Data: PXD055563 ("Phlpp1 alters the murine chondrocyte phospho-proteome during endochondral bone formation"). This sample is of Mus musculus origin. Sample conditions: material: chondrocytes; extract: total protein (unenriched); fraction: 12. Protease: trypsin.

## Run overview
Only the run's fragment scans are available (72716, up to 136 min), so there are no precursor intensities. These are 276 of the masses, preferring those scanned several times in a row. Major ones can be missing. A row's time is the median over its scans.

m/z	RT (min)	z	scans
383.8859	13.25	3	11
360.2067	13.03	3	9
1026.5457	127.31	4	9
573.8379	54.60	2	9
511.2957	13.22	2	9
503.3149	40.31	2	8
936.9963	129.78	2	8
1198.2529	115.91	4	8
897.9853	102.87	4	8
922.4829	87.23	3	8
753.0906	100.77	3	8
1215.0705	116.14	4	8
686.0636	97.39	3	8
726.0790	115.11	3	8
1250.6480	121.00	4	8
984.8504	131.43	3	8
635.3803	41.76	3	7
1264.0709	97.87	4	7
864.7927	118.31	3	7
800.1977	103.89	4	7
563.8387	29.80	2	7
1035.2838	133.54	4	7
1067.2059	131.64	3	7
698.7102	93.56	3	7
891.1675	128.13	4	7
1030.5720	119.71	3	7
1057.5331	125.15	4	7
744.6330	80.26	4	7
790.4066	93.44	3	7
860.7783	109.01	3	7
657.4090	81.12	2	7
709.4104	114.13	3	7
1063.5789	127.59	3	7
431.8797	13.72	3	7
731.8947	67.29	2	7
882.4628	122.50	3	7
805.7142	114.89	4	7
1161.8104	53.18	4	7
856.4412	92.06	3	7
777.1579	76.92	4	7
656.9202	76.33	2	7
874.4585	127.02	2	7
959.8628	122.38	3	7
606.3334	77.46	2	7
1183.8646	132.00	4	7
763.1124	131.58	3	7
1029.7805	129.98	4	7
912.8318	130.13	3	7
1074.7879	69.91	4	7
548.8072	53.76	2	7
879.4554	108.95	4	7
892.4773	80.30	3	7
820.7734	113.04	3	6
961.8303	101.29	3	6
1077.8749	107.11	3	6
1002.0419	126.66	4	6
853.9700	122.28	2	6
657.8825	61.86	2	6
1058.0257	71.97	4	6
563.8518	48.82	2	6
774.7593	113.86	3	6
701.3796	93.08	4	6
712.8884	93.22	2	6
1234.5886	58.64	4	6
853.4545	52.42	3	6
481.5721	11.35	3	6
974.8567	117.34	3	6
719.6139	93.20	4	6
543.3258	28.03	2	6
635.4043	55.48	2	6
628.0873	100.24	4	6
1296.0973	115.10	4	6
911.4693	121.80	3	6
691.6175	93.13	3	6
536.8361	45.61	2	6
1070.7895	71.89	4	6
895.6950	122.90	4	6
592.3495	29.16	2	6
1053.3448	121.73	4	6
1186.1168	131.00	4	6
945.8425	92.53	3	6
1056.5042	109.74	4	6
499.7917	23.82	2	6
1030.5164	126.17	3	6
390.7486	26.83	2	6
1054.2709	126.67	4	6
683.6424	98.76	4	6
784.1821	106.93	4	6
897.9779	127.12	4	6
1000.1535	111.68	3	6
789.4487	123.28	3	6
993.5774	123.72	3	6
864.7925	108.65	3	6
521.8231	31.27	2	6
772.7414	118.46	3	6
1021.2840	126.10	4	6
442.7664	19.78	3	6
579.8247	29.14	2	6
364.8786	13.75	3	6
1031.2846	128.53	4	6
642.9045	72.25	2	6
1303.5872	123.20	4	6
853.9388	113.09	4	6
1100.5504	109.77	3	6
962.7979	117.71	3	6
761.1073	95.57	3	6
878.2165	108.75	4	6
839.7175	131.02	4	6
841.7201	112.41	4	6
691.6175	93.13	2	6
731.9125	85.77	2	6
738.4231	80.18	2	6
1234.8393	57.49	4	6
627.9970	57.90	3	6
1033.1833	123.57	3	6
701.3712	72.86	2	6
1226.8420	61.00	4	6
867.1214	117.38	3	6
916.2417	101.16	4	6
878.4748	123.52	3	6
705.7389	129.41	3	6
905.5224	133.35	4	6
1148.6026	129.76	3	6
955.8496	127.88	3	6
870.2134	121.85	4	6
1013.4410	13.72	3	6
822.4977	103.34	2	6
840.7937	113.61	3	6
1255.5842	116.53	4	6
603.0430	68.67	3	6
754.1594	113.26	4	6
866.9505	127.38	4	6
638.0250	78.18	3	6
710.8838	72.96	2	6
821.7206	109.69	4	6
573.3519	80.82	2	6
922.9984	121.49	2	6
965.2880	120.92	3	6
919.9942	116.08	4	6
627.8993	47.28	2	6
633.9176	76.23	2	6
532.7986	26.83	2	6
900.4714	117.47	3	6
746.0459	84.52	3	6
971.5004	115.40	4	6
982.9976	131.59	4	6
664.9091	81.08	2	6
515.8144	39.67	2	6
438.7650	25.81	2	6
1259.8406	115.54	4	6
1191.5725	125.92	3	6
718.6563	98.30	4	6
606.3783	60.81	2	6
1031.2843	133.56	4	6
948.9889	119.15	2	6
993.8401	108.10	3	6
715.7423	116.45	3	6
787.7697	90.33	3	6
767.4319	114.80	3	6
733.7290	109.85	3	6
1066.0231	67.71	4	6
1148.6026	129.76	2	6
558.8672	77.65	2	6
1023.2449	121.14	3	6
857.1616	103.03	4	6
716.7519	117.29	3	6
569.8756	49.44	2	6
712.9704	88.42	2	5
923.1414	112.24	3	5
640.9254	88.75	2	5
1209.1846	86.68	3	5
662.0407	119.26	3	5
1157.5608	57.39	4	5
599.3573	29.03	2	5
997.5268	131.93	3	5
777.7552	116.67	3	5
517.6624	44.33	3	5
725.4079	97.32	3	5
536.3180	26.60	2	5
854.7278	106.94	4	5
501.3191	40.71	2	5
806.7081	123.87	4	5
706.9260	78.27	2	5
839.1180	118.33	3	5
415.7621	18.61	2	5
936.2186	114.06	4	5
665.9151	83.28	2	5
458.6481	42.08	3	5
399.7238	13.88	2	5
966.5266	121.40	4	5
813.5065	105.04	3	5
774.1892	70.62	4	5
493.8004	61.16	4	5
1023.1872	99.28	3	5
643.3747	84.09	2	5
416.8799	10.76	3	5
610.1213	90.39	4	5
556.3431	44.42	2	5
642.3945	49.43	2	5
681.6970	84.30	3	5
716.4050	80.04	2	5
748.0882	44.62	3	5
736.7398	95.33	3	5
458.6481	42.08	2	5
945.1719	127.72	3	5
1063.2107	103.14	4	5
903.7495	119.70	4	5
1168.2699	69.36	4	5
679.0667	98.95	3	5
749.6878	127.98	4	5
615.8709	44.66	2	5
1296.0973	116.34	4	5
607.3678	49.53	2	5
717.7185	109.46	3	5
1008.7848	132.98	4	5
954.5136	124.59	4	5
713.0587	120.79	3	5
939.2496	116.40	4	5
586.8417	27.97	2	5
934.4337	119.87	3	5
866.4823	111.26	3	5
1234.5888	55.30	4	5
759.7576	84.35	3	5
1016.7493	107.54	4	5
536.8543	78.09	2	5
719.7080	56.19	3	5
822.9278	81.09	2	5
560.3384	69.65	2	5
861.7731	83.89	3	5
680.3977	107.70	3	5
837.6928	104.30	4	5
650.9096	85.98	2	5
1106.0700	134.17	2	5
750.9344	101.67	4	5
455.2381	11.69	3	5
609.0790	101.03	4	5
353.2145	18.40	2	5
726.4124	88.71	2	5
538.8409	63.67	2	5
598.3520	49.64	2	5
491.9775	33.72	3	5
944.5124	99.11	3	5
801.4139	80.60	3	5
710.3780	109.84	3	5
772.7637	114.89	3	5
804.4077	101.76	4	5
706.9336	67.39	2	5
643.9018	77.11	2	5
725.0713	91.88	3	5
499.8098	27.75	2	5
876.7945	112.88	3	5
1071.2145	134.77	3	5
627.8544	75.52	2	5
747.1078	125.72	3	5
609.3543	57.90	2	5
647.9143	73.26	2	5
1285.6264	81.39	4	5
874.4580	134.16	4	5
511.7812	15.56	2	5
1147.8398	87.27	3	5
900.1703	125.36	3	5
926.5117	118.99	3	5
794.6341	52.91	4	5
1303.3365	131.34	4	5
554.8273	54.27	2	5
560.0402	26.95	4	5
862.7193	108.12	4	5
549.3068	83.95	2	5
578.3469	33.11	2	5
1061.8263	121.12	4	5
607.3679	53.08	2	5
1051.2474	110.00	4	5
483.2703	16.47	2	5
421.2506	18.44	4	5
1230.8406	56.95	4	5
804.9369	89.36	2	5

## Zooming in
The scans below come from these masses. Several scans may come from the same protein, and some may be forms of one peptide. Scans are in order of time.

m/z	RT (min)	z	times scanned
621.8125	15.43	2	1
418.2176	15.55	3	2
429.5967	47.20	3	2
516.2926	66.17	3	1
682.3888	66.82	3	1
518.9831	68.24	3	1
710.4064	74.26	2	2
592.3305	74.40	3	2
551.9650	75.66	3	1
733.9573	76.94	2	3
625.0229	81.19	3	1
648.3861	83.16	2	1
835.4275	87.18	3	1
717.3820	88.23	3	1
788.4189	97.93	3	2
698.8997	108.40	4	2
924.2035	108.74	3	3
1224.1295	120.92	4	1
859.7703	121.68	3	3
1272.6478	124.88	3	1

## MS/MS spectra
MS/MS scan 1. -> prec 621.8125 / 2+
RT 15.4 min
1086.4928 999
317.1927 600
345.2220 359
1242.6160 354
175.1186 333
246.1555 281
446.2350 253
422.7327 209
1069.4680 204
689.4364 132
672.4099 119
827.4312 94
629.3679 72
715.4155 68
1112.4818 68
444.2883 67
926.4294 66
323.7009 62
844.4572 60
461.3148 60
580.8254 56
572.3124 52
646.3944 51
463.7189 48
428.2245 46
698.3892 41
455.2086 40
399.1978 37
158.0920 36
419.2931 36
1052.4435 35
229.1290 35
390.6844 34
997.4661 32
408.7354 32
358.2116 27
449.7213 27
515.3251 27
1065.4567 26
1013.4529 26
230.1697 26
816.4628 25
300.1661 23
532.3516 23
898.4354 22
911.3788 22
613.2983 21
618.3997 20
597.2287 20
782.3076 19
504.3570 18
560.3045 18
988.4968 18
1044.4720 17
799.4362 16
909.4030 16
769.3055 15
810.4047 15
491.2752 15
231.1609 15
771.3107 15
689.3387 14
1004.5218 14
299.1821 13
Candidates:
* (+304.21)-RANC(+47.98)EAAR | probable, 90%
From: Vigilin (Hdlbp, Q8VDJ3)
Assignments: 158.0920 is y1-NH3, 175.1186 is y1, 229.1290 is y2-NH3, 246.1555 is y2, 299.1821 is y3-H2O, 300.1661 is y3-NH3, 317.1927 is y3, 390.6844 is b4-NH3²⁺, 399.1978 is b4²⁺, 428.2245 is y4-H2O, 446.2350 is y4, 455.2086 is b5-NH3²⁺, 461.3148 is b1, 463.7189 is b5²⁺, 504.3570 is a2, 515.3251 is b2-NH3, 532.3516 is b2, 597.2287 is y5, 613.2983 is p-NH3²⁺, 618.3997 is a3, 629.3679 is b3-NH3, 646.3944 is b3, 782.3076 is y7, 898.4354 is a5, 909.4030 is b5-NH3, 926.4294 is b5, 997.4661 is b6, 1242.6160 is p

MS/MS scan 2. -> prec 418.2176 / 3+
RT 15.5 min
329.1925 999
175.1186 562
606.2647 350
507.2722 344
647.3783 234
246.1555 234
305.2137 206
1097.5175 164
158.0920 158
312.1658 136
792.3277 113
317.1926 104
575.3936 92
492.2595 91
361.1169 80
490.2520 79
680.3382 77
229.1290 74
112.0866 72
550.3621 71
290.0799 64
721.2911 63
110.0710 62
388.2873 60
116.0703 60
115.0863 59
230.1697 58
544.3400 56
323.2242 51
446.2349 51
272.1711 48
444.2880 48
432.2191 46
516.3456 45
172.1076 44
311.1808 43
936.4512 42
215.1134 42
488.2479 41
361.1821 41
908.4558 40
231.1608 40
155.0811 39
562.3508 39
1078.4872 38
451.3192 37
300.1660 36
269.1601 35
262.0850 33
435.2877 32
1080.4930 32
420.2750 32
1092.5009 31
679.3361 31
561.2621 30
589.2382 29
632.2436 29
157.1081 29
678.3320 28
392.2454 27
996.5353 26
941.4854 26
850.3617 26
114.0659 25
Against scan 1, the neutral mass is about 10.02 Da heavier. Shared peaks include that scan's y1, y2, y3 and y4. Shifted by that mass: that scan's b5 to 936.4512, y7 to 792.3277.
Candidates:
* (+304.21)-RAN(+0.98)C(+57.02)EAAR | secure, 99%
From: Vigilin (Hdlbp, Q8VDJ3)
Assignments: 112.0866 is R-NH3 immonium, 157.1081 is y1-H2O, 158.0920 is y1-NH3, 175.1186 is y1, 229.1290 is y2-NH3, 231.1608 is b1²⁺, 246.1555 is y2, 300.1660 is y3-NH3, 305.2137 is tag ion, 317.1926 is y3, 361.1169 is internal C(+57.02)EA, 446.2349 is y4, 589.2382 is y5-NH3, 606.2647 is y5, 647.3783 is b3, 721.2911 is y6, 792.3277 is y7, 908.4558 is a5, 936.4512 is b5

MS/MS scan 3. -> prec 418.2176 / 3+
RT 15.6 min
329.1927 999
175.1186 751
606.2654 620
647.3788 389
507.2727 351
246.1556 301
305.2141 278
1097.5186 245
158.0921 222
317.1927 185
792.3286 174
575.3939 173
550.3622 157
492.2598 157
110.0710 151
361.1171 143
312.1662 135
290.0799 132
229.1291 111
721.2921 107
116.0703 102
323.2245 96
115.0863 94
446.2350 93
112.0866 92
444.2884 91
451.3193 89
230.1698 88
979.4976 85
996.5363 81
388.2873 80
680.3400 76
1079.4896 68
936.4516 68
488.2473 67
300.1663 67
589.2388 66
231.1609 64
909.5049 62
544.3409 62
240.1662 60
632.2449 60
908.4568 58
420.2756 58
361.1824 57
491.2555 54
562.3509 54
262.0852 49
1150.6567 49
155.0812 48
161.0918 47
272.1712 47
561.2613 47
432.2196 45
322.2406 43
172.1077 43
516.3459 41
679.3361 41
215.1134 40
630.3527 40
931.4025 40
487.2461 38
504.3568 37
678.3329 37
Same precursor as scan 2 and at about the same time. Shared peaks include scan 2's b5, y1, y2, y3, y4, y5, y6 and y7.
Candidates:
* (+304.21)-RAN(+0.98)C(+57.02)EAAR | secure, 99%
From: Vigilin (Hdlbp, Q8VDJ3)
Assignments: 112.0866 is R-NH3 immonium, 158.0921 is y1-NH3, 175.1186 is y1, 229.1291 is y2-NH3, 231.1609 is b1²⁺, 246.1556 is y2, 300.1663 is y3-NH3, 305.2141 is tag ion, 317.1927 is y3, 361.1171 is internal C(+57.02)EA, 446.2350 is y4, 504.3568 is a2, 589.2388 is y5-NH3, 606.2654 is y5, 630.3527 is b3-NH3, 647.3788 is b3, 721.2921 is y6, 792.3286 is y7, 908.4568 is a5, 936.4516 is b5

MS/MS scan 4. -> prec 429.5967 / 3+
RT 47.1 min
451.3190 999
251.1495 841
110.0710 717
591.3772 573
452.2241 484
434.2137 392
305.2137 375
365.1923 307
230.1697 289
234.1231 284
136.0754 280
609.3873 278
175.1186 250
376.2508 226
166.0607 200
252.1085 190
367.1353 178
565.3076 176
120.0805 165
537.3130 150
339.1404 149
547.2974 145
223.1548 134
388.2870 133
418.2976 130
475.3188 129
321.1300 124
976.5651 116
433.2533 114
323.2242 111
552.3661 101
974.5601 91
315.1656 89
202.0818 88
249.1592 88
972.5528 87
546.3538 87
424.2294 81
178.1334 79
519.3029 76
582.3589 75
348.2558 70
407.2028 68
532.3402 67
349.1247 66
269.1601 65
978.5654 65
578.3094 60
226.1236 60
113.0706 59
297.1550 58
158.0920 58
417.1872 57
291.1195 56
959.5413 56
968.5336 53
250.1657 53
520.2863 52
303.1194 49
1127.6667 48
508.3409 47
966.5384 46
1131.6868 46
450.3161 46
Candidates:
* LHNSLIGTK(+304.21) | secure, 99%
From: Vigilin (Hdlbp, Q8VDJ3)
Assignments: 110.0710 is H immonium, 202.0818 is internal NS, 223.1548 is a2, 251.1495 is b2, 252.1085 is internal HN, 297.1550 is internal NSL-H2O, 305.2137 is tag ion, 315.1656 is internal NSL, 321.1300 is internal HNS-H2O, 339.1404 is internal HNS, 365.1923 is b3, 424.2294 is a4, 434.2137 is b4-H2O, 451.3190 is y1, 452.2241 is b4, 537.3130 is a5, 547.2974 is b5-H2O, 552.3661 is y2, 565.3076 is b5, 591.3772 is y3-H2O, 609.3873 is y3

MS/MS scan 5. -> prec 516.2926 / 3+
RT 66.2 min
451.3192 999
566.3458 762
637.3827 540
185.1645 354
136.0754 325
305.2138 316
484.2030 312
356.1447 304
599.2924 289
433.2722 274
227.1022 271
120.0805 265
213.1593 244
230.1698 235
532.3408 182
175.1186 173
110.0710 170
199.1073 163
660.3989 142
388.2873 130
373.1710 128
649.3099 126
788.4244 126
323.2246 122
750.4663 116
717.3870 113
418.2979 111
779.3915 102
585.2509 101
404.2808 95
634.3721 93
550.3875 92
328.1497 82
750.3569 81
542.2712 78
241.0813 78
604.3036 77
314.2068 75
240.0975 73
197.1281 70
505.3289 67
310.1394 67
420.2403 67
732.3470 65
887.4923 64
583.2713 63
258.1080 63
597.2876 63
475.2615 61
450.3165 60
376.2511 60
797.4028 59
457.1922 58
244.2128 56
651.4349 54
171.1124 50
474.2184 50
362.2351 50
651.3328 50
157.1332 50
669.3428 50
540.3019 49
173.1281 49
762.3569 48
Candidates:
* VLTPEEQLADK(+304.21) | secure, 99%
From: Eukaryotic translation initiation factor 3 subunit J-A (Eif3j1, Q3UGC7) (or a close relative)
Assignments: 185.1645 is a2, 213.1593 is b2, 305.2138 is tag ion, 310.1394 is internal TPE-H2O, 314.2068 is b3, 328.1497 is internal TPE, 356.1447 is internal PEE, 451.3192 is y1, 457.1922 is internal TPEE, 484.2030 is internal PEEQ, 540.3019 is b5, 566.3458 is y2, 597.2876 is internal PEEQL, 637.3827 is y3, 651.3328 is b6-H2O, 669.3428 is b6, 750.4663 is y4, 779.3915 is b7-H2O, 797.4028 is b7

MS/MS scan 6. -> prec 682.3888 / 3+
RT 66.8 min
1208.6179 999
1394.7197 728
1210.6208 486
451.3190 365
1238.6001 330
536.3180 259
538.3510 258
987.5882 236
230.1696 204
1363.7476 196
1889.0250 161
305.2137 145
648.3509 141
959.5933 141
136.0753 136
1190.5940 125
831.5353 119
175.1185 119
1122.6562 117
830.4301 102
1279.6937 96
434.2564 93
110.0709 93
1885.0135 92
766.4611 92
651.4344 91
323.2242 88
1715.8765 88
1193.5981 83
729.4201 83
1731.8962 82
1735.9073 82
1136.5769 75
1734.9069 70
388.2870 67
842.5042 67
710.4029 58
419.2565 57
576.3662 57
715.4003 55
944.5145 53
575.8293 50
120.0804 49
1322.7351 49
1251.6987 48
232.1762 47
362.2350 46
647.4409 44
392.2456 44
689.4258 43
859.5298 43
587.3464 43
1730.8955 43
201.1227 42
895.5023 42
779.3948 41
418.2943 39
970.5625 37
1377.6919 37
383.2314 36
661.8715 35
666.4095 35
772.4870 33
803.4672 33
Candidates:
* (+304.21)-RVEGIQYEDISK(+304.21) | secure, 99%
From: DNA/RNA-binding protein KIN17 (Kin, Q8K339)
Assignments: 136.0753 is Y immonium, 305.2137 is tag ion, 451.3190 is y1, 538.3510 is y2, 575.8293 is b7²⁺, 651.4344 is y3, 689.4258 is b3, 729.4201 is b4-NH3, 766.4611 is y4, 831.5353 is a5, 842.5042 is b5-NH3, 859.5298 is b5, 895.5023 is y5, 959.5933 is a6, 970.5625 is b6-NH3, 987.5882 is b6, 1251.6987 is a8, 1279.6937 is b8, 1377.6919 is b9-NH3, 1394.7197 is b9
Likely interfering peptide: (+304.21)-GGPAQDLTFR (2+, m/z 683.38): 175.1185 is y1, 419.2565 is b2, 536.3180 is y4, 587.3464 is b4, 715.4003 is b5, 830.4301 is b6

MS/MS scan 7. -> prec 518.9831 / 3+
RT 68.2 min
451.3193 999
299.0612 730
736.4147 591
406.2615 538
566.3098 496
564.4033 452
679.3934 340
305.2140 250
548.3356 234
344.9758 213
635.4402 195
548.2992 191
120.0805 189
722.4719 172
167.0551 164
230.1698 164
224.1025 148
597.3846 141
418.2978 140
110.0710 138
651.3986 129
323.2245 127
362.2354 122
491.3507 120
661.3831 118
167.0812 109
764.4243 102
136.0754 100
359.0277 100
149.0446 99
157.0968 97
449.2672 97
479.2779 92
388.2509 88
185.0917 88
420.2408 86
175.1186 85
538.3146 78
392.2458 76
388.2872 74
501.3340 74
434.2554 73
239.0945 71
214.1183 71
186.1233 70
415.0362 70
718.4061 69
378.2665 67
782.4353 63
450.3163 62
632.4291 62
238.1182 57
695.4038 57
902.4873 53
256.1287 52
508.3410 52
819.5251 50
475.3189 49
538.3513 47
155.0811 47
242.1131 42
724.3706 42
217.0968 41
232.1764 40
Candidates:
* (+304.21)-SSSLGPSALK(+304.21) | secure, 99%
From: DNA/RNA-binding protein KIN17 (Kin, Q8K339)
Assignments: 155.0811 is internal GP, 157.0968 is internal PS-CO, 167.0812 is internal PS-H2O, 185.0917 is internal PS, 224.1025 is internal GPS-H2O, 238.1182 is internal PSA-H2O, 242.1131 is internal GPS, 256.1287 is internal PSA, 305.2140 is tag ion, 392.2458 is b1, 451.3193 is y1, 479.2779 is b2, 538.3146 is a3, 548.2992 is b3-H2O, 564.4033 is y2, 566.3098 is b3, 635.4402 is y3, 651.3986 is a4, 661.3831 is b4-H2O, 679.3934 is b4, 718.4061 is b5-H2O, 722.4719 is y4, 736.4147 is b5, 819.5251 is y5, 902.4873 is b7-H2O

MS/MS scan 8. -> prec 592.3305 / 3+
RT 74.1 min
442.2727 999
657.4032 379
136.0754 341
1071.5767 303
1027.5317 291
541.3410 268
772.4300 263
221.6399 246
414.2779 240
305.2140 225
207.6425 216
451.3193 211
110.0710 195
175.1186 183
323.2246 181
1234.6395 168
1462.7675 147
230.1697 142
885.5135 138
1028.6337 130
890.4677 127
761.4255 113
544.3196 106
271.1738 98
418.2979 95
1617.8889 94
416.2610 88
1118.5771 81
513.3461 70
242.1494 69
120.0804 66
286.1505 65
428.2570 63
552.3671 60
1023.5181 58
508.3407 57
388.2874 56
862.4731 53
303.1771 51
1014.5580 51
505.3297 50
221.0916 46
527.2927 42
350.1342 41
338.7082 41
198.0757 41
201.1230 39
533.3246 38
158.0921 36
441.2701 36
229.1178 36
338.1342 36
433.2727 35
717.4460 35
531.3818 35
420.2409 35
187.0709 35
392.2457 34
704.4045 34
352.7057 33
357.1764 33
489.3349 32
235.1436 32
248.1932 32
Candidates:
* (+304.21)-HVYGELDLQIQR | secure, 99%
From: Coagulation factor XIII A chain (F13a1, Q8BH61)
Assignments: 110.0710 is H immonium, 136.0754 is Y immonium, 158.0921 is y1-NH3, 175.1186 is y1, 187.0709 is internal GE, 201.1230 is internal LD-CO, 221.0916 is internal YG, 221.6399 is b1²⁺, 229.1178 is internal LD, 242.1494 is internal LQ, 271.1738 is b2²⁺, 286.1505 is y2-NH3, 303.1771 is y2, 305.2140 is tag ion, 350.1342 is internal YGE, 352.7057 is b3²⁺, 357.1764 is internal DLQ, 414.2779 is a1, 416.2610 is y3, 442.2727 is b1, 513.3461 is a2, 527.2927 is y4-NH3, 541.3410 is b2, 544.3196 is y4, 657.4032 is y5, 704.4045 is b3, 761.4255 is b4, 772.4300 is y6, 862.4731 is a5, 885.5135 is y7, 890.4677 is b5, 1014.5580 is y8, 1071.5767 is y9, 1118.5771 is b7, 1234.6395 is y10

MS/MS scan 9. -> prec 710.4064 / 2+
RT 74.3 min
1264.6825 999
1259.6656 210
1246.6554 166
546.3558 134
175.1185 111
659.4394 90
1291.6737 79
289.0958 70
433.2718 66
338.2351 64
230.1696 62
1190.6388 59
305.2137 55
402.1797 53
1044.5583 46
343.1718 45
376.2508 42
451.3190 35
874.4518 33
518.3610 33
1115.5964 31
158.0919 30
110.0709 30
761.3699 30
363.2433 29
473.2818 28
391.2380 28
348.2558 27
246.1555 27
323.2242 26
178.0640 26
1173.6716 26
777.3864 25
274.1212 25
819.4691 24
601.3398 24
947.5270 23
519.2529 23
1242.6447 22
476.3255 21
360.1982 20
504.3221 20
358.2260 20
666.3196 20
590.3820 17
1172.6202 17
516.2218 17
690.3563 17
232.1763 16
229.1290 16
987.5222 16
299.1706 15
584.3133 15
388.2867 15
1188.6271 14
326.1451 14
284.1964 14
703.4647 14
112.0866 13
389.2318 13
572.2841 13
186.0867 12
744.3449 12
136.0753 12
Candidates:
* (+304.21)-AGIIC(+57.02)QLNAR | secure, 99%
From: DNA replication licensing factor MCM4 (Mcm4, P49717)
Assignments: 112.0866 is R-NH3 immonium, 158.0919 is y1-NH3, 175.1185 is y1, 229.1290 is y2-NH3, 246.1555 is y2, 284.1964 is internal GII, 299.1706 is internal LNA, 305.2137 is tag ion, 343.1718 is y3-NH3, 348.2558 is a1, 360.1982 is y3, 376.2508 is b1, 402.1797 is internal IC(+57.02)Q, 433.2718 is b2, 473.2818 is y4, 516.2218 is internal C(+57.02)QLN, 518.3610 is a3, 546.3558 is b3, 584.3133 is y5-NH3, 601.3398 is y5, 659.4394 is b4, 744.3449 is y6-NH3, 761.3699 is y6, 819.4691 is b5, 874.4518 is y7, 947.5270 is b6, 1044.5583 is y9

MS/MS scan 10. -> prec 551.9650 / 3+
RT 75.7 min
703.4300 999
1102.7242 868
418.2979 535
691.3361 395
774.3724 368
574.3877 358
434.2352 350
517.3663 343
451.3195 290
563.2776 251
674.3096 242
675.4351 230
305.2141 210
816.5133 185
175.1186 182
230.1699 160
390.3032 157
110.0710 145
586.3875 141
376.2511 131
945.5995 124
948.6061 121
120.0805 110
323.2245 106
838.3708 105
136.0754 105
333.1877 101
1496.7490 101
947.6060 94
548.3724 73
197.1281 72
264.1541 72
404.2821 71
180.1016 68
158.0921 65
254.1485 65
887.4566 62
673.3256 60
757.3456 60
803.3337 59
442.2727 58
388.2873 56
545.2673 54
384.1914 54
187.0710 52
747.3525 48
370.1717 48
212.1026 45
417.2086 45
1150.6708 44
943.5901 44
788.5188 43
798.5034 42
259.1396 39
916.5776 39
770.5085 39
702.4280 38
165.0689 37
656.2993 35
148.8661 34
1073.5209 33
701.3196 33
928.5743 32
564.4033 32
Candidates:
* (+304.21)-LVGEIM(+15.99)QETGTR | secure, 99%
From: Vigilin (Hdlbp, Q8VDJ3)
Assignments: 158.0921 is y1-NH3, 175.1186 is y1, 187.0710 is internal GE, 259.1396 is y2-NH3, 305.2141 is tag ion, 333.1877 is y3, 390.3032 is a1, 417.2086 is y4-NH3, 418.2979 is b1, 434.2352 is y4, 517.3663 is b2, 545.2673 is y5-H2O, 563.2776 is y5, 574.3877 is b3, 673.3256 is y6-H2O, 674.3096 is y6-NH3, 675.4351 is a4, 691.3361 is y6, 703.4300 is b4, 774.3724 is y7-CH4SO, 788.5188 is a5, 798.5034 is b5-H2O, 816.5133 is b5, 838.3708 is y7, 887.4566 is y8-CH4SO, 1073.5209 is y10-CH4SO

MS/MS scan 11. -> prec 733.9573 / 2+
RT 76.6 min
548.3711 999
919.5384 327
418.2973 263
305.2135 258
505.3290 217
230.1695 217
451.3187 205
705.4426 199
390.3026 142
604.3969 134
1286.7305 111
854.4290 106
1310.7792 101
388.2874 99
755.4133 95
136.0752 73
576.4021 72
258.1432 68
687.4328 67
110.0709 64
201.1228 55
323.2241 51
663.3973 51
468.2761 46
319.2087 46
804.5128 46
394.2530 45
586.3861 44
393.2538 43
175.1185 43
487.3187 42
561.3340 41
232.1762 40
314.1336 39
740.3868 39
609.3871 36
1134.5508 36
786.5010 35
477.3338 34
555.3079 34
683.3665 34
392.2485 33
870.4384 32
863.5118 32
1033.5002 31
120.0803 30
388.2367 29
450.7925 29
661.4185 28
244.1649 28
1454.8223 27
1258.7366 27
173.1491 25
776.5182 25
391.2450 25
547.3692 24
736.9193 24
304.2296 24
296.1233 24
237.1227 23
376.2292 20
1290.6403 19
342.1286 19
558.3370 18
Candidates:
* (+304.21)-LSVTVDPK(+304.21) | secure, 99%
From: Vigilin (Hdlbp, Q8VDJ3)
Assignments: 201.1228 is internal VT, 305.2135 is tag ion, 390.3026 is a1, 418.2973 is b1, 451.3187 is y1, 477.3338 is a2, 487.3187 is b2-H2O, 505.3290 is b2, 548.3711 is y2, 576.4021 is a3, 586.3861 is b3-H2O, 604.3969 is b3, 663.3973 is y3, 687.4328 is b4-H2O, 705.4426 is b4, 776.5182 is a5, 786.5010 is b5-H2O, 804.5128 is b5, 863.5118 is y5, 919.5384 is b6

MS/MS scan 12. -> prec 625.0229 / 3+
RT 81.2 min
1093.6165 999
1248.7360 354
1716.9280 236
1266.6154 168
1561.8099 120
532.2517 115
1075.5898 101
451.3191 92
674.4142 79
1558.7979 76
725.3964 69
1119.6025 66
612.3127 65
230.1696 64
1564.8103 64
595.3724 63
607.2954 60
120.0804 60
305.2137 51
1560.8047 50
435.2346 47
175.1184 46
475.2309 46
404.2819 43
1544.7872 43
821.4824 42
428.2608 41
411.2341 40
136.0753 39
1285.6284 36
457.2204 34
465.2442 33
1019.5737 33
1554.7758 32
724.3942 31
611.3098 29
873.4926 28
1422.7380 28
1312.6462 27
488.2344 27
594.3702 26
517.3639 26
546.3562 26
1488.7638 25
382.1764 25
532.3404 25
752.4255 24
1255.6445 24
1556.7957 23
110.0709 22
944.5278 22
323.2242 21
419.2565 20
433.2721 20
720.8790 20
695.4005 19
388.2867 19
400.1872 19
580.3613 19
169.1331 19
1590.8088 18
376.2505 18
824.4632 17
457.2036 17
Candidates: no reliable match

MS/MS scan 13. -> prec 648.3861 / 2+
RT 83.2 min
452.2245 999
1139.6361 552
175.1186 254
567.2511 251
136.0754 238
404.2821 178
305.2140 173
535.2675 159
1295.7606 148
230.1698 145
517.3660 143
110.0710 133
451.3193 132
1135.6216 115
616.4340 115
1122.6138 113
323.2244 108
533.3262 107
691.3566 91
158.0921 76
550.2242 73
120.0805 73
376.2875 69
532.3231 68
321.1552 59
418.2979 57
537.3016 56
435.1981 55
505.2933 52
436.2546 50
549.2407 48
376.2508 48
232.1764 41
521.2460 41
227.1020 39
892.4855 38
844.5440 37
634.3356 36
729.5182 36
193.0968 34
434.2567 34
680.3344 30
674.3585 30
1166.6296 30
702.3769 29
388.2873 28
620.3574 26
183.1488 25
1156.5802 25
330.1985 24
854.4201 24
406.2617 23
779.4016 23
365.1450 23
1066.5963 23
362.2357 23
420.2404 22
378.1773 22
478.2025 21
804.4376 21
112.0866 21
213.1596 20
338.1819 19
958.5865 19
Candidates:
* (+304.21)-VLVLN(+0.98)GGYR | secure, 99%
From: DNA/RNA-binding protein KIN17 (Kin, Q8K339)
Assignments: 112.0866 is R-NH3 immonium, 136.0754 is Y immonium, 158.0921 is y1-NH3, 175.1186 is y1, 213.1596 is internal LV, 305.2140 is tag ion, 321.1552 is y2-NH3, 338.1819 is y2, 376.2875 is a1, 378.1773 is y3-NH3, 404.2821 is b1, 435.1981 is y4-NH3, 452.2245 is y4, 517.3660 is b2, 550.2242 is y5-NH3, 567.2511 is y5, 616.4340 is b3, 680.3344 is y6, 729.5182 is b4, 779.4016 is y7, 844.5440 is b5, 892.4855 is y8, 958.5865 is b7, 1295.7606 is p

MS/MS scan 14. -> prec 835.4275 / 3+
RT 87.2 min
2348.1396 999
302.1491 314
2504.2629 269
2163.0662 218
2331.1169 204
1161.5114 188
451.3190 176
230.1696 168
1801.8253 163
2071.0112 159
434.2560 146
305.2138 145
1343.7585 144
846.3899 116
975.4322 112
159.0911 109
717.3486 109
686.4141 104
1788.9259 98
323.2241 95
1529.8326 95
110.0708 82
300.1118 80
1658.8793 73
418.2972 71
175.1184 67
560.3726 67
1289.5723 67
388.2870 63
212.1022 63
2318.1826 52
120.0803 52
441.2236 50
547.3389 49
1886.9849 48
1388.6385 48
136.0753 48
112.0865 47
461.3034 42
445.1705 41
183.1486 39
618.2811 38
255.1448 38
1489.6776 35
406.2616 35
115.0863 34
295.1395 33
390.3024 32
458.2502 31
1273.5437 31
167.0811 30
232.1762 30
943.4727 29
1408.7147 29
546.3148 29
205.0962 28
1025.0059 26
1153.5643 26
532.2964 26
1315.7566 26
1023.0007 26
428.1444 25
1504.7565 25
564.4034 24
Candidates:
* (+304.21)-EIRPNTTVQWEEVC(+57.02)RPW | secure, 99%
From: Coagulation factor XIII A chain (F13a1, Q8BH61)
Assignments: 112.0865 is R-NH3 immonium, 159.0911 is W immonium, 205.0962 is y1, 302.1491 is y2, 305.2138 is tag ion, 406.2616 is a1, 434.2560 is b1, 441.2236 is y3-NH3, 445.1705 is internal WEE, 458.2502 is y3, 547.3389 is b2, 618.2811 is y4, 686.4141 is b3-NH3, 717.3486 is y5, 846.3899 is y6, 975.4322 is y7, 1161.5114 is y8, 1289.5723 is y9, 1315.7566 is a9, 1343.7585 is b9, 1388.6385 is y10, 1489.6776 is y11, 1529.8326 is b10, 1658.8793 is b11, 1801.8253 is y14, 1886.9849 is b13, 2071.0112 is y16, 2504.2629 is p

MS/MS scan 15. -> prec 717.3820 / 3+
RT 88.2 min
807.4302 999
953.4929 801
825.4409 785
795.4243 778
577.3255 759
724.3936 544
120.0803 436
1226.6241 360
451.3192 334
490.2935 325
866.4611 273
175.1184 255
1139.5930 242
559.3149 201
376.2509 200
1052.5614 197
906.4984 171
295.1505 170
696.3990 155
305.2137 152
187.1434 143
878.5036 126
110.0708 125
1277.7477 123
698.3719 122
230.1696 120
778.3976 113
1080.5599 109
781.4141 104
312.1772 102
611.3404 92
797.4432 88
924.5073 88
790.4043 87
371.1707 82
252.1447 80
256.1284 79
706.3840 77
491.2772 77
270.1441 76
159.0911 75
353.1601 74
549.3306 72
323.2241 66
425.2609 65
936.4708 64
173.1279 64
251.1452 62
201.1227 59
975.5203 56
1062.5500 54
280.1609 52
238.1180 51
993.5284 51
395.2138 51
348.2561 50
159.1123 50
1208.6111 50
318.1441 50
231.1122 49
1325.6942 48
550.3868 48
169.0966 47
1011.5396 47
Candidates:
* (+304.21)-ANSFTVSSVSAPSWLHR | secure, 99%
From: Vigilin (Hdlbp, Q8VDJ3)
Assignments: 110.0708 is H immonium, 120.0803 is F immonium, 159.0911 is W immonium, 169.0966 is internal AP, 173.1279 is internal TV-CO, 175.1184 is y1, 201.1227 is internal TV, 238.1180 is internal SAP-H2O, 256.1284 is internal SAP, 295.1505 is y2-NH3, 305.2137 is tag ion, 312.1772 is y2, 348.2561 is a1, 353.1601 is internal PSW-H2O, 371.1707 is internal PSW, 376.2509 is b1, 425.2609 is y3, 490.2935 is b2, 549.3306 is a3, 559.3149 is b3-H2O, 577.3255 is b3, 611.3404 is y4, 696.3990 is a4, 698.3719 is y5, 706.3840 is b4-H2O, 724.3936 is b4, 778.3976 is y6-NH3, 795.4243 is y6, 797.4432 is a5, 807.4302 is b5-H2O, 825.4409 is b5, 866.4611 is y7, 906.4984 is b6-H2O, 924.5073 is b6, 936.4708 is y8-NH3, 953.4929 is y8, 993.5284 is b7-H2O, 1011.5396 is b7, 1052.5614 is y9, 1080.5599 is b8-H2O, 1139.5930 is y10, 1208.6111 is y11-H2O, 1226.6241 is y11, 1325.6942 is y12

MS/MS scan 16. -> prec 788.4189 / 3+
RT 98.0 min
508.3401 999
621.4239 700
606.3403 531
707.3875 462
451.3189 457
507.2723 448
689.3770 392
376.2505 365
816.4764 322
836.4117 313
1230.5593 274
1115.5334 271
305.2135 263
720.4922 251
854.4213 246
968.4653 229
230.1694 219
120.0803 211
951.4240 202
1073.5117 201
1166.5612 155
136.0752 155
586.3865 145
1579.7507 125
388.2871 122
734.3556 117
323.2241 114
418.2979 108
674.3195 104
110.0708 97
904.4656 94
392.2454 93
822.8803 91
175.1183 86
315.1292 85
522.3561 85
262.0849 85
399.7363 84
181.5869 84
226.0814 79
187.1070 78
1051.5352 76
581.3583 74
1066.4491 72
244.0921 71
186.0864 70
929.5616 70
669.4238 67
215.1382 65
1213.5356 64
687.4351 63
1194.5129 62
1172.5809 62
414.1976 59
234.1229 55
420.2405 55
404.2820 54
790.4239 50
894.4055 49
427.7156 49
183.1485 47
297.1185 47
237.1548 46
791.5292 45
Candidates:
* (+304.21)-SDVTM(+15.99)NFDVENAVLGK(+304.21) | secure, 99%
From: Coagulation factor XIII A chain (F13a1, Q8BH61)
Assignments: 120.0803 is F immonium, 186.0864 is internal NA, 226.0814 is internal EN-H2O, 244.0921 is internal EN, 262.0849 is internal M(+15.99)N, 297.1185 is internal ENA-H2O, 305.2135 is tag ion, 315.1292 is internal ENA, 392.2454 is b1, 414.1976 is internal VENA, 451.3189 is y1, 507.2723 is b2, 508.3401 is y2, 606.3403 is b3, 621.4239 is y3, 689.3770 is b4-H2O, 707.3875 is b4, 720.4922 is y4, 790.4239 is b5-CH4SO, 791.5292 is y5, 836.4117 is b5-H2O, 854.4213 is b5, 904.4656 is b6-CH4SO, 968.4653 is b6, 1051.5352 is b7-CH4SO, 1115.5334 is b7, 1166.5612 is b8-CH4SO, 1213.5356 is b8-NH3, 1230.5593 is b8, 1579.7507 is b12-CH4SO

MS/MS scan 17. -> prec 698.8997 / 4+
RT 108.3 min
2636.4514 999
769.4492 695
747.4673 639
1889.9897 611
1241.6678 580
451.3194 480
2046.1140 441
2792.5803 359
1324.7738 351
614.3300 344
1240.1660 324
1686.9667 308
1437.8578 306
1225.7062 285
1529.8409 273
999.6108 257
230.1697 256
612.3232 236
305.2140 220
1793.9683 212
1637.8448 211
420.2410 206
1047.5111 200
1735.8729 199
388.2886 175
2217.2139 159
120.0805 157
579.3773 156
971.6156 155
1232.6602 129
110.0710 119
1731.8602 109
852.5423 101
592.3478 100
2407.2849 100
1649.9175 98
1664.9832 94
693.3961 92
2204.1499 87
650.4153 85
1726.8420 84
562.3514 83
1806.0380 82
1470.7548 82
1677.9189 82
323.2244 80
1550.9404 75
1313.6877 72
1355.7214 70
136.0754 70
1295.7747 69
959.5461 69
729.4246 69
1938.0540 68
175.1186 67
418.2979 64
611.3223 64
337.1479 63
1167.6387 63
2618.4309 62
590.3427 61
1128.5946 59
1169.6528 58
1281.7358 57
Candidates:
* (+304.21)-DK(+304.21)FPEVIINFPDPAQK(+304.21) with a sodium ion in place of a proton (+21.982 Da); the site is not settled | probable, 90%
From: Vigilin (Hdlbp, Q8VDJ3)
Assignments: 120.0805 is F immonium, 305.2140 is tag ion, 420.2410 is b1, 451.3194 is y1, 562.3514 is y2-NH3, 579.3773 is y2, 650.4153 is y3, 747.4673 is y4, 852.5423 is b2, 971.6156 is a3, 999.6108 is b3, 1128.5946 is y7, 1225.7062 is b5, 1324.7738 is b6, 1355.7214 is y9, 1437.8578 is b7, 1550.9404 is b8, 1664.9832 is b9, 1793.9683 is y13, 2046.1140 is b12, 2792.5803 is p

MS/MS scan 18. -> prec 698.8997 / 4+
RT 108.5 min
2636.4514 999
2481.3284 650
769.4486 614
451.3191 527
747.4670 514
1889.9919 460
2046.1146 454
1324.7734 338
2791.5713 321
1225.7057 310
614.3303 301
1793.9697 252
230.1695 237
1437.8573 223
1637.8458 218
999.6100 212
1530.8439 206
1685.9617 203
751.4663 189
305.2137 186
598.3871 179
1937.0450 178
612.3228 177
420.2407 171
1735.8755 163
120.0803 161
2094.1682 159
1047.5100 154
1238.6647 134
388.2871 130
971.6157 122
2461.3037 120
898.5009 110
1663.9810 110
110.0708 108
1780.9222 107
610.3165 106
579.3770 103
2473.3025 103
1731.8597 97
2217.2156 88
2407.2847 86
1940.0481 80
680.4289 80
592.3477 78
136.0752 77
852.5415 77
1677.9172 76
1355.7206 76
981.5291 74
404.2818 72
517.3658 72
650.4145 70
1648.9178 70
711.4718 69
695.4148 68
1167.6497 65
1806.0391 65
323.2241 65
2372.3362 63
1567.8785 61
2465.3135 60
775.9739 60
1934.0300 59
The same precursor as scan 17 and at about the same time. Recurring here: scan 17's b7, b12, y1, y2, y3, y4, y9 and y13.
Candidates:
* (+304.21)-DK(+304.21)FPEVIINFPDPAQK(+304.21) and a sodium ion in place of a proton (+21.982 Da), position not fixed by the fragments | probable, 90%
From: Vigilin (Hdlbp, Q8VDJ3)
Assignments: 120.0803 is F immonium, 305.2137 is tag ion, 420.2407 is b1, 451.3191 is y1, 579.3770 is y2, 650.4145 is y3, 747.4670 is y4, 775.9739 is b8²⁺, 852.5415 is b2, 971.6157 is a3, 981.5291 is y6, 999.6100 is b3, 1225.7057 is b5, 1324.7734 is b6, 1355.7206 is y9, 1437.8573 is b7, 1567.8785 is y11, 1793.9697 is y13, 2046.1146 is b12

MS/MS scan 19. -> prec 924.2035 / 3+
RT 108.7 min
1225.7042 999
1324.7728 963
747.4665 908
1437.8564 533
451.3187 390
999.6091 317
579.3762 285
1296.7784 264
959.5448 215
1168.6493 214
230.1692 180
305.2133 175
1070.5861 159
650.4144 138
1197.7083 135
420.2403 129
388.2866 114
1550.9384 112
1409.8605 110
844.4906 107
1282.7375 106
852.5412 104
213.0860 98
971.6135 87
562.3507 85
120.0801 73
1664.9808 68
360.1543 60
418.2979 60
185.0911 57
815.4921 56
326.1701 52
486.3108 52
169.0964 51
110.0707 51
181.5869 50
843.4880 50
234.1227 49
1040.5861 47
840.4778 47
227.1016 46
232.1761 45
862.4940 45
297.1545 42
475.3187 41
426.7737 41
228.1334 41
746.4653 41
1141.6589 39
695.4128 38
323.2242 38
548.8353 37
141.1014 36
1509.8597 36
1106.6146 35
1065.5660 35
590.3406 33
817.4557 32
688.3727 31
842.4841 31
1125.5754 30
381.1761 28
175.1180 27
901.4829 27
Compared with scan 17, this peptide measures about 21.98 Da lighter. The peaks in common include scan 17's b6, b7, b8, b9, y1, y2, y3 and y4. Shifted by that mass: scan 17's y7 to 1106.6146.
Candidates:
* (+304.21)-DK(+304.21)FPEVIINFPDPAQK(+304.21) | secure, 99%
From: Vigilin (Hdlbp, Q8VDJ3)
Assignments: 120.0801 is F immonium, 141.1014 is internal PA-CO, 169.0964 is internal PA, 185.0911 is internal PD-CO, 213.0860 is internal PD, 227.1016 is internal PE, 228.1334 is internal IN, 297.1545 is internal PAQ, 305.2133 is tag ion, 326.1701 is internal PEV, 360.1543 is internal FPD, 381.1761 is internal PDPA, 420.2403 is b1, 426.7737 is b2²⁺, 451.3187 is y1, 548.8353 is b4²⁺, 562.3507 is y2-NH3, 579.3762 is y2, 650.4144 is y3, 747.4665 is y4, 844.4906 is y5-H2O, 852.5412 is b2, 862.4940 is y5, 959.5448 is y6, 971.6135 is a3, 999.6091 is b3, 1106.6146 is y7, 1197.7083 is a5, 1225.7042 is b5, 1296.7784 is a6, 1324.7728 is b6, 1409.8605 is a7, 1437.8564 is b7, 1550.9384 is b8, 1664.9808 is b9

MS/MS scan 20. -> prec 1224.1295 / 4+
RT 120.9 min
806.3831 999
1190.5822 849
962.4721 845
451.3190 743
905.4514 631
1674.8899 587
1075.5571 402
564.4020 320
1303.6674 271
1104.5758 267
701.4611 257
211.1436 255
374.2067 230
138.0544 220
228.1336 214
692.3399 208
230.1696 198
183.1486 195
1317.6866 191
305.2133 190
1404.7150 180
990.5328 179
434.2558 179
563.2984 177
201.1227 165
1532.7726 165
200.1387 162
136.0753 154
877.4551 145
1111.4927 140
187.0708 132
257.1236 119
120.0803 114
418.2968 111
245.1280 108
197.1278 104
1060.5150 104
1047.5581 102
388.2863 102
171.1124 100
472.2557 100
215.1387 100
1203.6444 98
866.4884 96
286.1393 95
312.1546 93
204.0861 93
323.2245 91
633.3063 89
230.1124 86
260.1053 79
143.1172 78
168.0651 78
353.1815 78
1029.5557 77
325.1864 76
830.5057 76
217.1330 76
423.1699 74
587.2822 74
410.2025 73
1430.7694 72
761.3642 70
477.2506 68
Candidates:
* (+304.21)-EEENVGIDITQPLYMQQLGEINITGEPFLNVNC(+57.02)EHIK(+304.21) | secure, 99%
From: DNA replication licensing factor MCM4 (Mcm4, P49717)
Assignments: 120.0803 is F immonium, 136.0753 is Y immonium, 143.1172 is internal GI-CO, 171.1124 is internal GI, 183.1486 is internal PL-CO, 187.0708 is internal GE, 197.1278 is internal IT-H2O, 200.1387 is internal IN-CO, 211.1436 is internal PL, 215.1387 is internal IT, 217.1330 is internal PF-CO, 228.1336 is internal IN, 230.1124 is internal TQ, 245.1280 is internal PF, 257.1236 is internal QQ, 260.1053 is internal MQ, 286.1393 is internal GID, 305.2133 is tag ion, 374.2067 is internal PLY, 423.1699 is internal YMQ, 434.2558 is b1, 451.3190 is y1, 472.2557 is internal PFLN, 563.2984 is b2, 564.4020 is y2, 633.3063 is internal PLYMQ, 692.3399 is b3, 701.4611 is y3, 761.3642 is internal PLYMQQ, 806.3831 is b4, 830.5057 is y4, 877.4551 is a5, 905.4514 is b5, 962.4721 is b6, 990.5328 is y5, 1047.5581 is a7, 1075.5571 is b7, 1104.5758 is y6, 1190.5822 is b8, 1203.6444 is y7, 1303.6674 is b9, 1317.6866 is y8, 1404.7150 is b10, 1430.7694 is y9, 1532.7726 is b11, 1674.8899 is y11

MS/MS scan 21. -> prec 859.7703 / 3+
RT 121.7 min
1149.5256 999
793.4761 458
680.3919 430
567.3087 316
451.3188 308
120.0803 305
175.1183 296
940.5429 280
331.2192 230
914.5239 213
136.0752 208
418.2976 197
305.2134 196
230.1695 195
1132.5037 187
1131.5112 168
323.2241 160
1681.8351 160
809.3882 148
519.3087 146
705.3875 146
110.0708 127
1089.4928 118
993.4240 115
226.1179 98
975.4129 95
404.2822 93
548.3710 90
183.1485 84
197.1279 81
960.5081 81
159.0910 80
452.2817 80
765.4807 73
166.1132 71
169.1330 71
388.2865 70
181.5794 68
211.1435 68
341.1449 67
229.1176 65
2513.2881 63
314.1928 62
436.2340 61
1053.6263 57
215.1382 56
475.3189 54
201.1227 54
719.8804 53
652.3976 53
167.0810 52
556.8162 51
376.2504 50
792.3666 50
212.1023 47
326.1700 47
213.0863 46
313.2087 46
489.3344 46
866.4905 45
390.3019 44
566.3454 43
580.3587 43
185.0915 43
Candidates:
* (+304.21)-FDLIFLM(+15.99)LDPQDEAYDRR | secure, 99%
From: DNA replication licensing factor MCM4 (Mcm4, P49717)
Assignments: 120.0803 is F immonium, 136.0752 is Y immonium, 166.1132 is y2²⁺, 175.1183 is y1, 185.0915 is internal DP-CO, 201.1227 is internal DL-CO, 213.0863 is internal DP, 226.1179 is internal PQ, 229.1176 is internal DL, 305.2134 is tag ion, 313.2087 is y2-H2O, 314.1928 is y2-NH3, 326.1700 is internal LDP, 331.2192 is y2, 341.1449 is internal DPQ, 452.2817 is b1, 567.3087 is b2, 652.3976 is a3, 680.3919 is b3, 765.4807 is a4, 792.3666 is y6-NH3, 793.4761 is b4, 809.3882 is y6, 940.5429 is b5, 1053.6263 is b6, 1131.5112 is y9-H2O, 1132.5037 is y9-NH3, 1149.5256 is y9

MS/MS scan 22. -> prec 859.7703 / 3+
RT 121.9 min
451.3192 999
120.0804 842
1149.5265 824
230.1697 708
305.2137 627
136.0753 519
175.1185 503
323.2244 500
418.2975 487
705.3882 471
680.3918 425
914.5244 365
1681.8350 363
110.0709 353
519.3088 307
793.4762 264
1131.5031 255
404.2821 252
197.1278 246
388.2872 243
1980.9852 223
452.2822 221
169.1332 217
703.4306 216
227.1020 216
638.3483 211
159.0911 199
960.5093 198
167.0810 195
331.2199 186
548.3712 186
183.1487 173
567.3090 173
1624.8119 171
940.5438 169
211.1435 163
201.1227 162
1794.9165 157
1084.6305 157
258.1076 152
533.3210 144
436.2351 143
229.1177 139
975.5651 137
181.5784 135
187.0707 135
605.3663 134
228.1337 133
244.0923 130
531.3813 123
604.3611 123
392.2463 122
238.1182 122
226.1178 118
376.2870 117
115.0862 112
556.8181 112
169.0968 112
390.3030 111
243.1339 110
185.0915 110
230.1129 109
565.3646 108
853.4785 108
The same precursor as scan 21 and at about the same time. Shared peaks include scan 21's b1, b2, b3, b4, b5, y1, y2 and y9.
Candidates:
* (+304.21)-FDLIFLM(+15.99)LDPQDEAYDRR | probable, 90%
From: DNA replication licensing factor MCM4 (Mcm4, P49717)
Assignments: 120.0804 is F immonium, 136.0753 is Y immonium, 175.1185 is y1, 305.2137 is tag ion, 331.2199 is y2, 452.2822 is b1, 567.3090 is b2, 680.3918 is b3, 793.4762 is b4, 940.5438 is b5, 1149.5265 is y9

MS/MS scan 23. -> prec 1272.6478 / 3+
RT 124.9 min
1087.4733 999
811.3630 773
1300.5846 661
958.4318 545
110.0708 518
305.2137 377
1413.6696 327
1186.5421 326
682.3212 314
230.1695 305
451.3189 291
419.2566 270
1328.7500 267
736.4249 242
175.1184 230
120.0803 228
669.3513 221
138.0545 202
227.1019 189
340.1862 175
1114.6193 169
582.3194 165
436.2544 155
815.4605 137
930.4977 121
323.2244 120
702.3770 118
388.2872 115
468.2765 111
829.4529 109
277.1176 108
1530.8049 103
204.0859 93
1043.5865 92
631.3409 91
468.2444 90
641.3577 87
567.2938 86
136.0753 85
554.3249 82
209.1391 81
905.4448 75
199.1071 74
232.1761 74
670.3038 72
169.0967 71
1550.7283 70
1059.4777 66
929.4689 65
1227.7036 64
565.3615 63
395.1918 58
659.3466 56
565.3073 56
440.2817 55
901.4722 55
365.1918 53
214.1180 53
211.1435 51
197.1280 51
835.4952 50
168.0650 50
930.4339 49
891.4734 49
Candidates:
* (+304.21)-MMDEFEVNIHVPAPELQSDTIAITGLAANLDR picked at isotope +1 | secure, 98%
From: Vigilin (Hdlbp, Q8VDJ3)
Assignments: 110.0708 is H immonium, 120.0803 is F immonium, 169.0967 is internal PA, 175.1184 is y1, 197.1280 is internal VP, 199.1071 is internal PE-CO, 214.1180 is internal VN, 227.1019 is internal PE, 277.1176 is internal EF, 305.2137 is tag ion, 340.1862 is internal PEL, 365.1918 is internal NIH, 395.1918 is internal PAPE, 436.2544 is b1, 468.2444 is internal PELQ, 567.2938 is b2, 659.3466 is y6, 670.3038 is internal PELQSD, 682.3212 is b3, 811.3630 is b4, 829.4529 is y8, 930.4339 is a5, 930.4977 is y9, 958.4318 is b5, 1043.5865 is y10, 1059.4777 is a6, 1087.4733 is b6, 1114.6193 is y11, 1186.5421 is b7, 1227.7036 is y12, 1300.5846 is b8, 1328.7500 is y13, 1413.6696 is b9, 1530.8049 is y15, 1550.7283 is b10

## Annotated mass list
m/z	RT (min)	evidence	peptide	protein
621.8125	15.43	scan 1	(+304.21)-RANC(+47.98)EAAR	Hdlbp
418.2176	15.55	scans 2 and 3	(+304.21)-RAN(+0.98)C(+57.02)EAAR	Hdlbp
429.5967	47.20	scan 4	LHNSLIGTK(+304.21)	Hdlbp
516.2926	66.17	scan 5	VLTPEEQLADK(+304.21)	Eif3j1 (or a close relative)
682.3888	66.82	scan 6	(+304.21)-RVEGIQYEDISK(+304.21)	Kin
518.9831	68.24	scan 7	(+304.21)-SSSLGPSALK(+304.21)	Kin
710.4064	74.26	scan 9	(+304.21)-AGIIC(+57.02)QLNAR	Mcm4
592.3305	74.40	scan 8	(+304.21)-HVYGELDLQIQR	F13a1
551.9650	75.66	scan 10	(+304.21)-LVGEIM(+15.99)QETGTR	Hdlbp
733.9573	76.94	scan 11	(+304.21)-LSVTVDPK(+304.21)	Hdlbp
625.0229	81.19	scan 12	no label	-
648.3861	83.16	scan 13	(+304.21)-VLVLN(+0.98)GGYR	Kin
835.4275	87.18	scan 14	(+304.21)-EIRPNTTVQWEEVC(+57.02)RPW	F13a1
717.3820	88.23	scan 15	(+304.21)-ANSFTVSSVSAPSWLHR	Hdlbp
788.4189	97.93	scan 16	(+304.21)-SDVTM(+15.99)NFDVENAVLGK(+304.21)	F13a1
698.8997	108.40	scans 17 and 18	(+304.21)-DK(+304.21)FPEVIINFPDPAQK(+304.21) + a sodium ion in place of a proton (+21.982 Da) (site open)	Hdlbp
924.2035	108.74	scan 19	(+304.21)-DK(+304.21)FPEVIINFPDPAQK(+304.21)	Hdlbp
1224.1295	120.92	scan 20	(+304.21)-EEENVGIDITQPLYMQQLGEINITGEPFLNVNC(+57.02)EHIK(+304.21)	Mcm4
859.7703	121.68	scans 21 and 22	(+304.21)-FDLIFLM(+15.99)LDPQDEAYDRR	Mcm4
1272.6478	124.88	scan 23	(+304.21)-MMDEFEVNIHVPAPELQSDTIAITGLAANLDR picked at isotope +1	Hdlbp

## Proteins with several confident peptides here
- Scans 1, 2, 3, 4, 10, 11, 15, 17, 18, 19 and 23: 7 peptides of Vigilin (Hdlbp, Q8VDJ3). These scans cover residues 244-255, 361-377, 535-550, 633-640, 664-672, 998-1029 and 1055-1062 of its 1268 residues.
- Scans 6, 7 and 13: 3 peptides of DNA/RNA-binding protein KIN17 (Kin, Q8K339). These scans cover residues 222-231, 341-349 and 378-389 of its 391 residues.
- Scans 8, 14 and 16: 3 peptides of Coagulation factor XIII A chain (F13a1, Q8BH61). These scans cover residues 517-532, 683-699 and 717-728 of its 732 residues.
- Scans 9, 20, 21 and 22: 3 peptides of DNA replication licensing factor MCM4 (Mcm4, P49717). These scans cover residues 179-215, 600-609 and 643-660 of its 862 residues.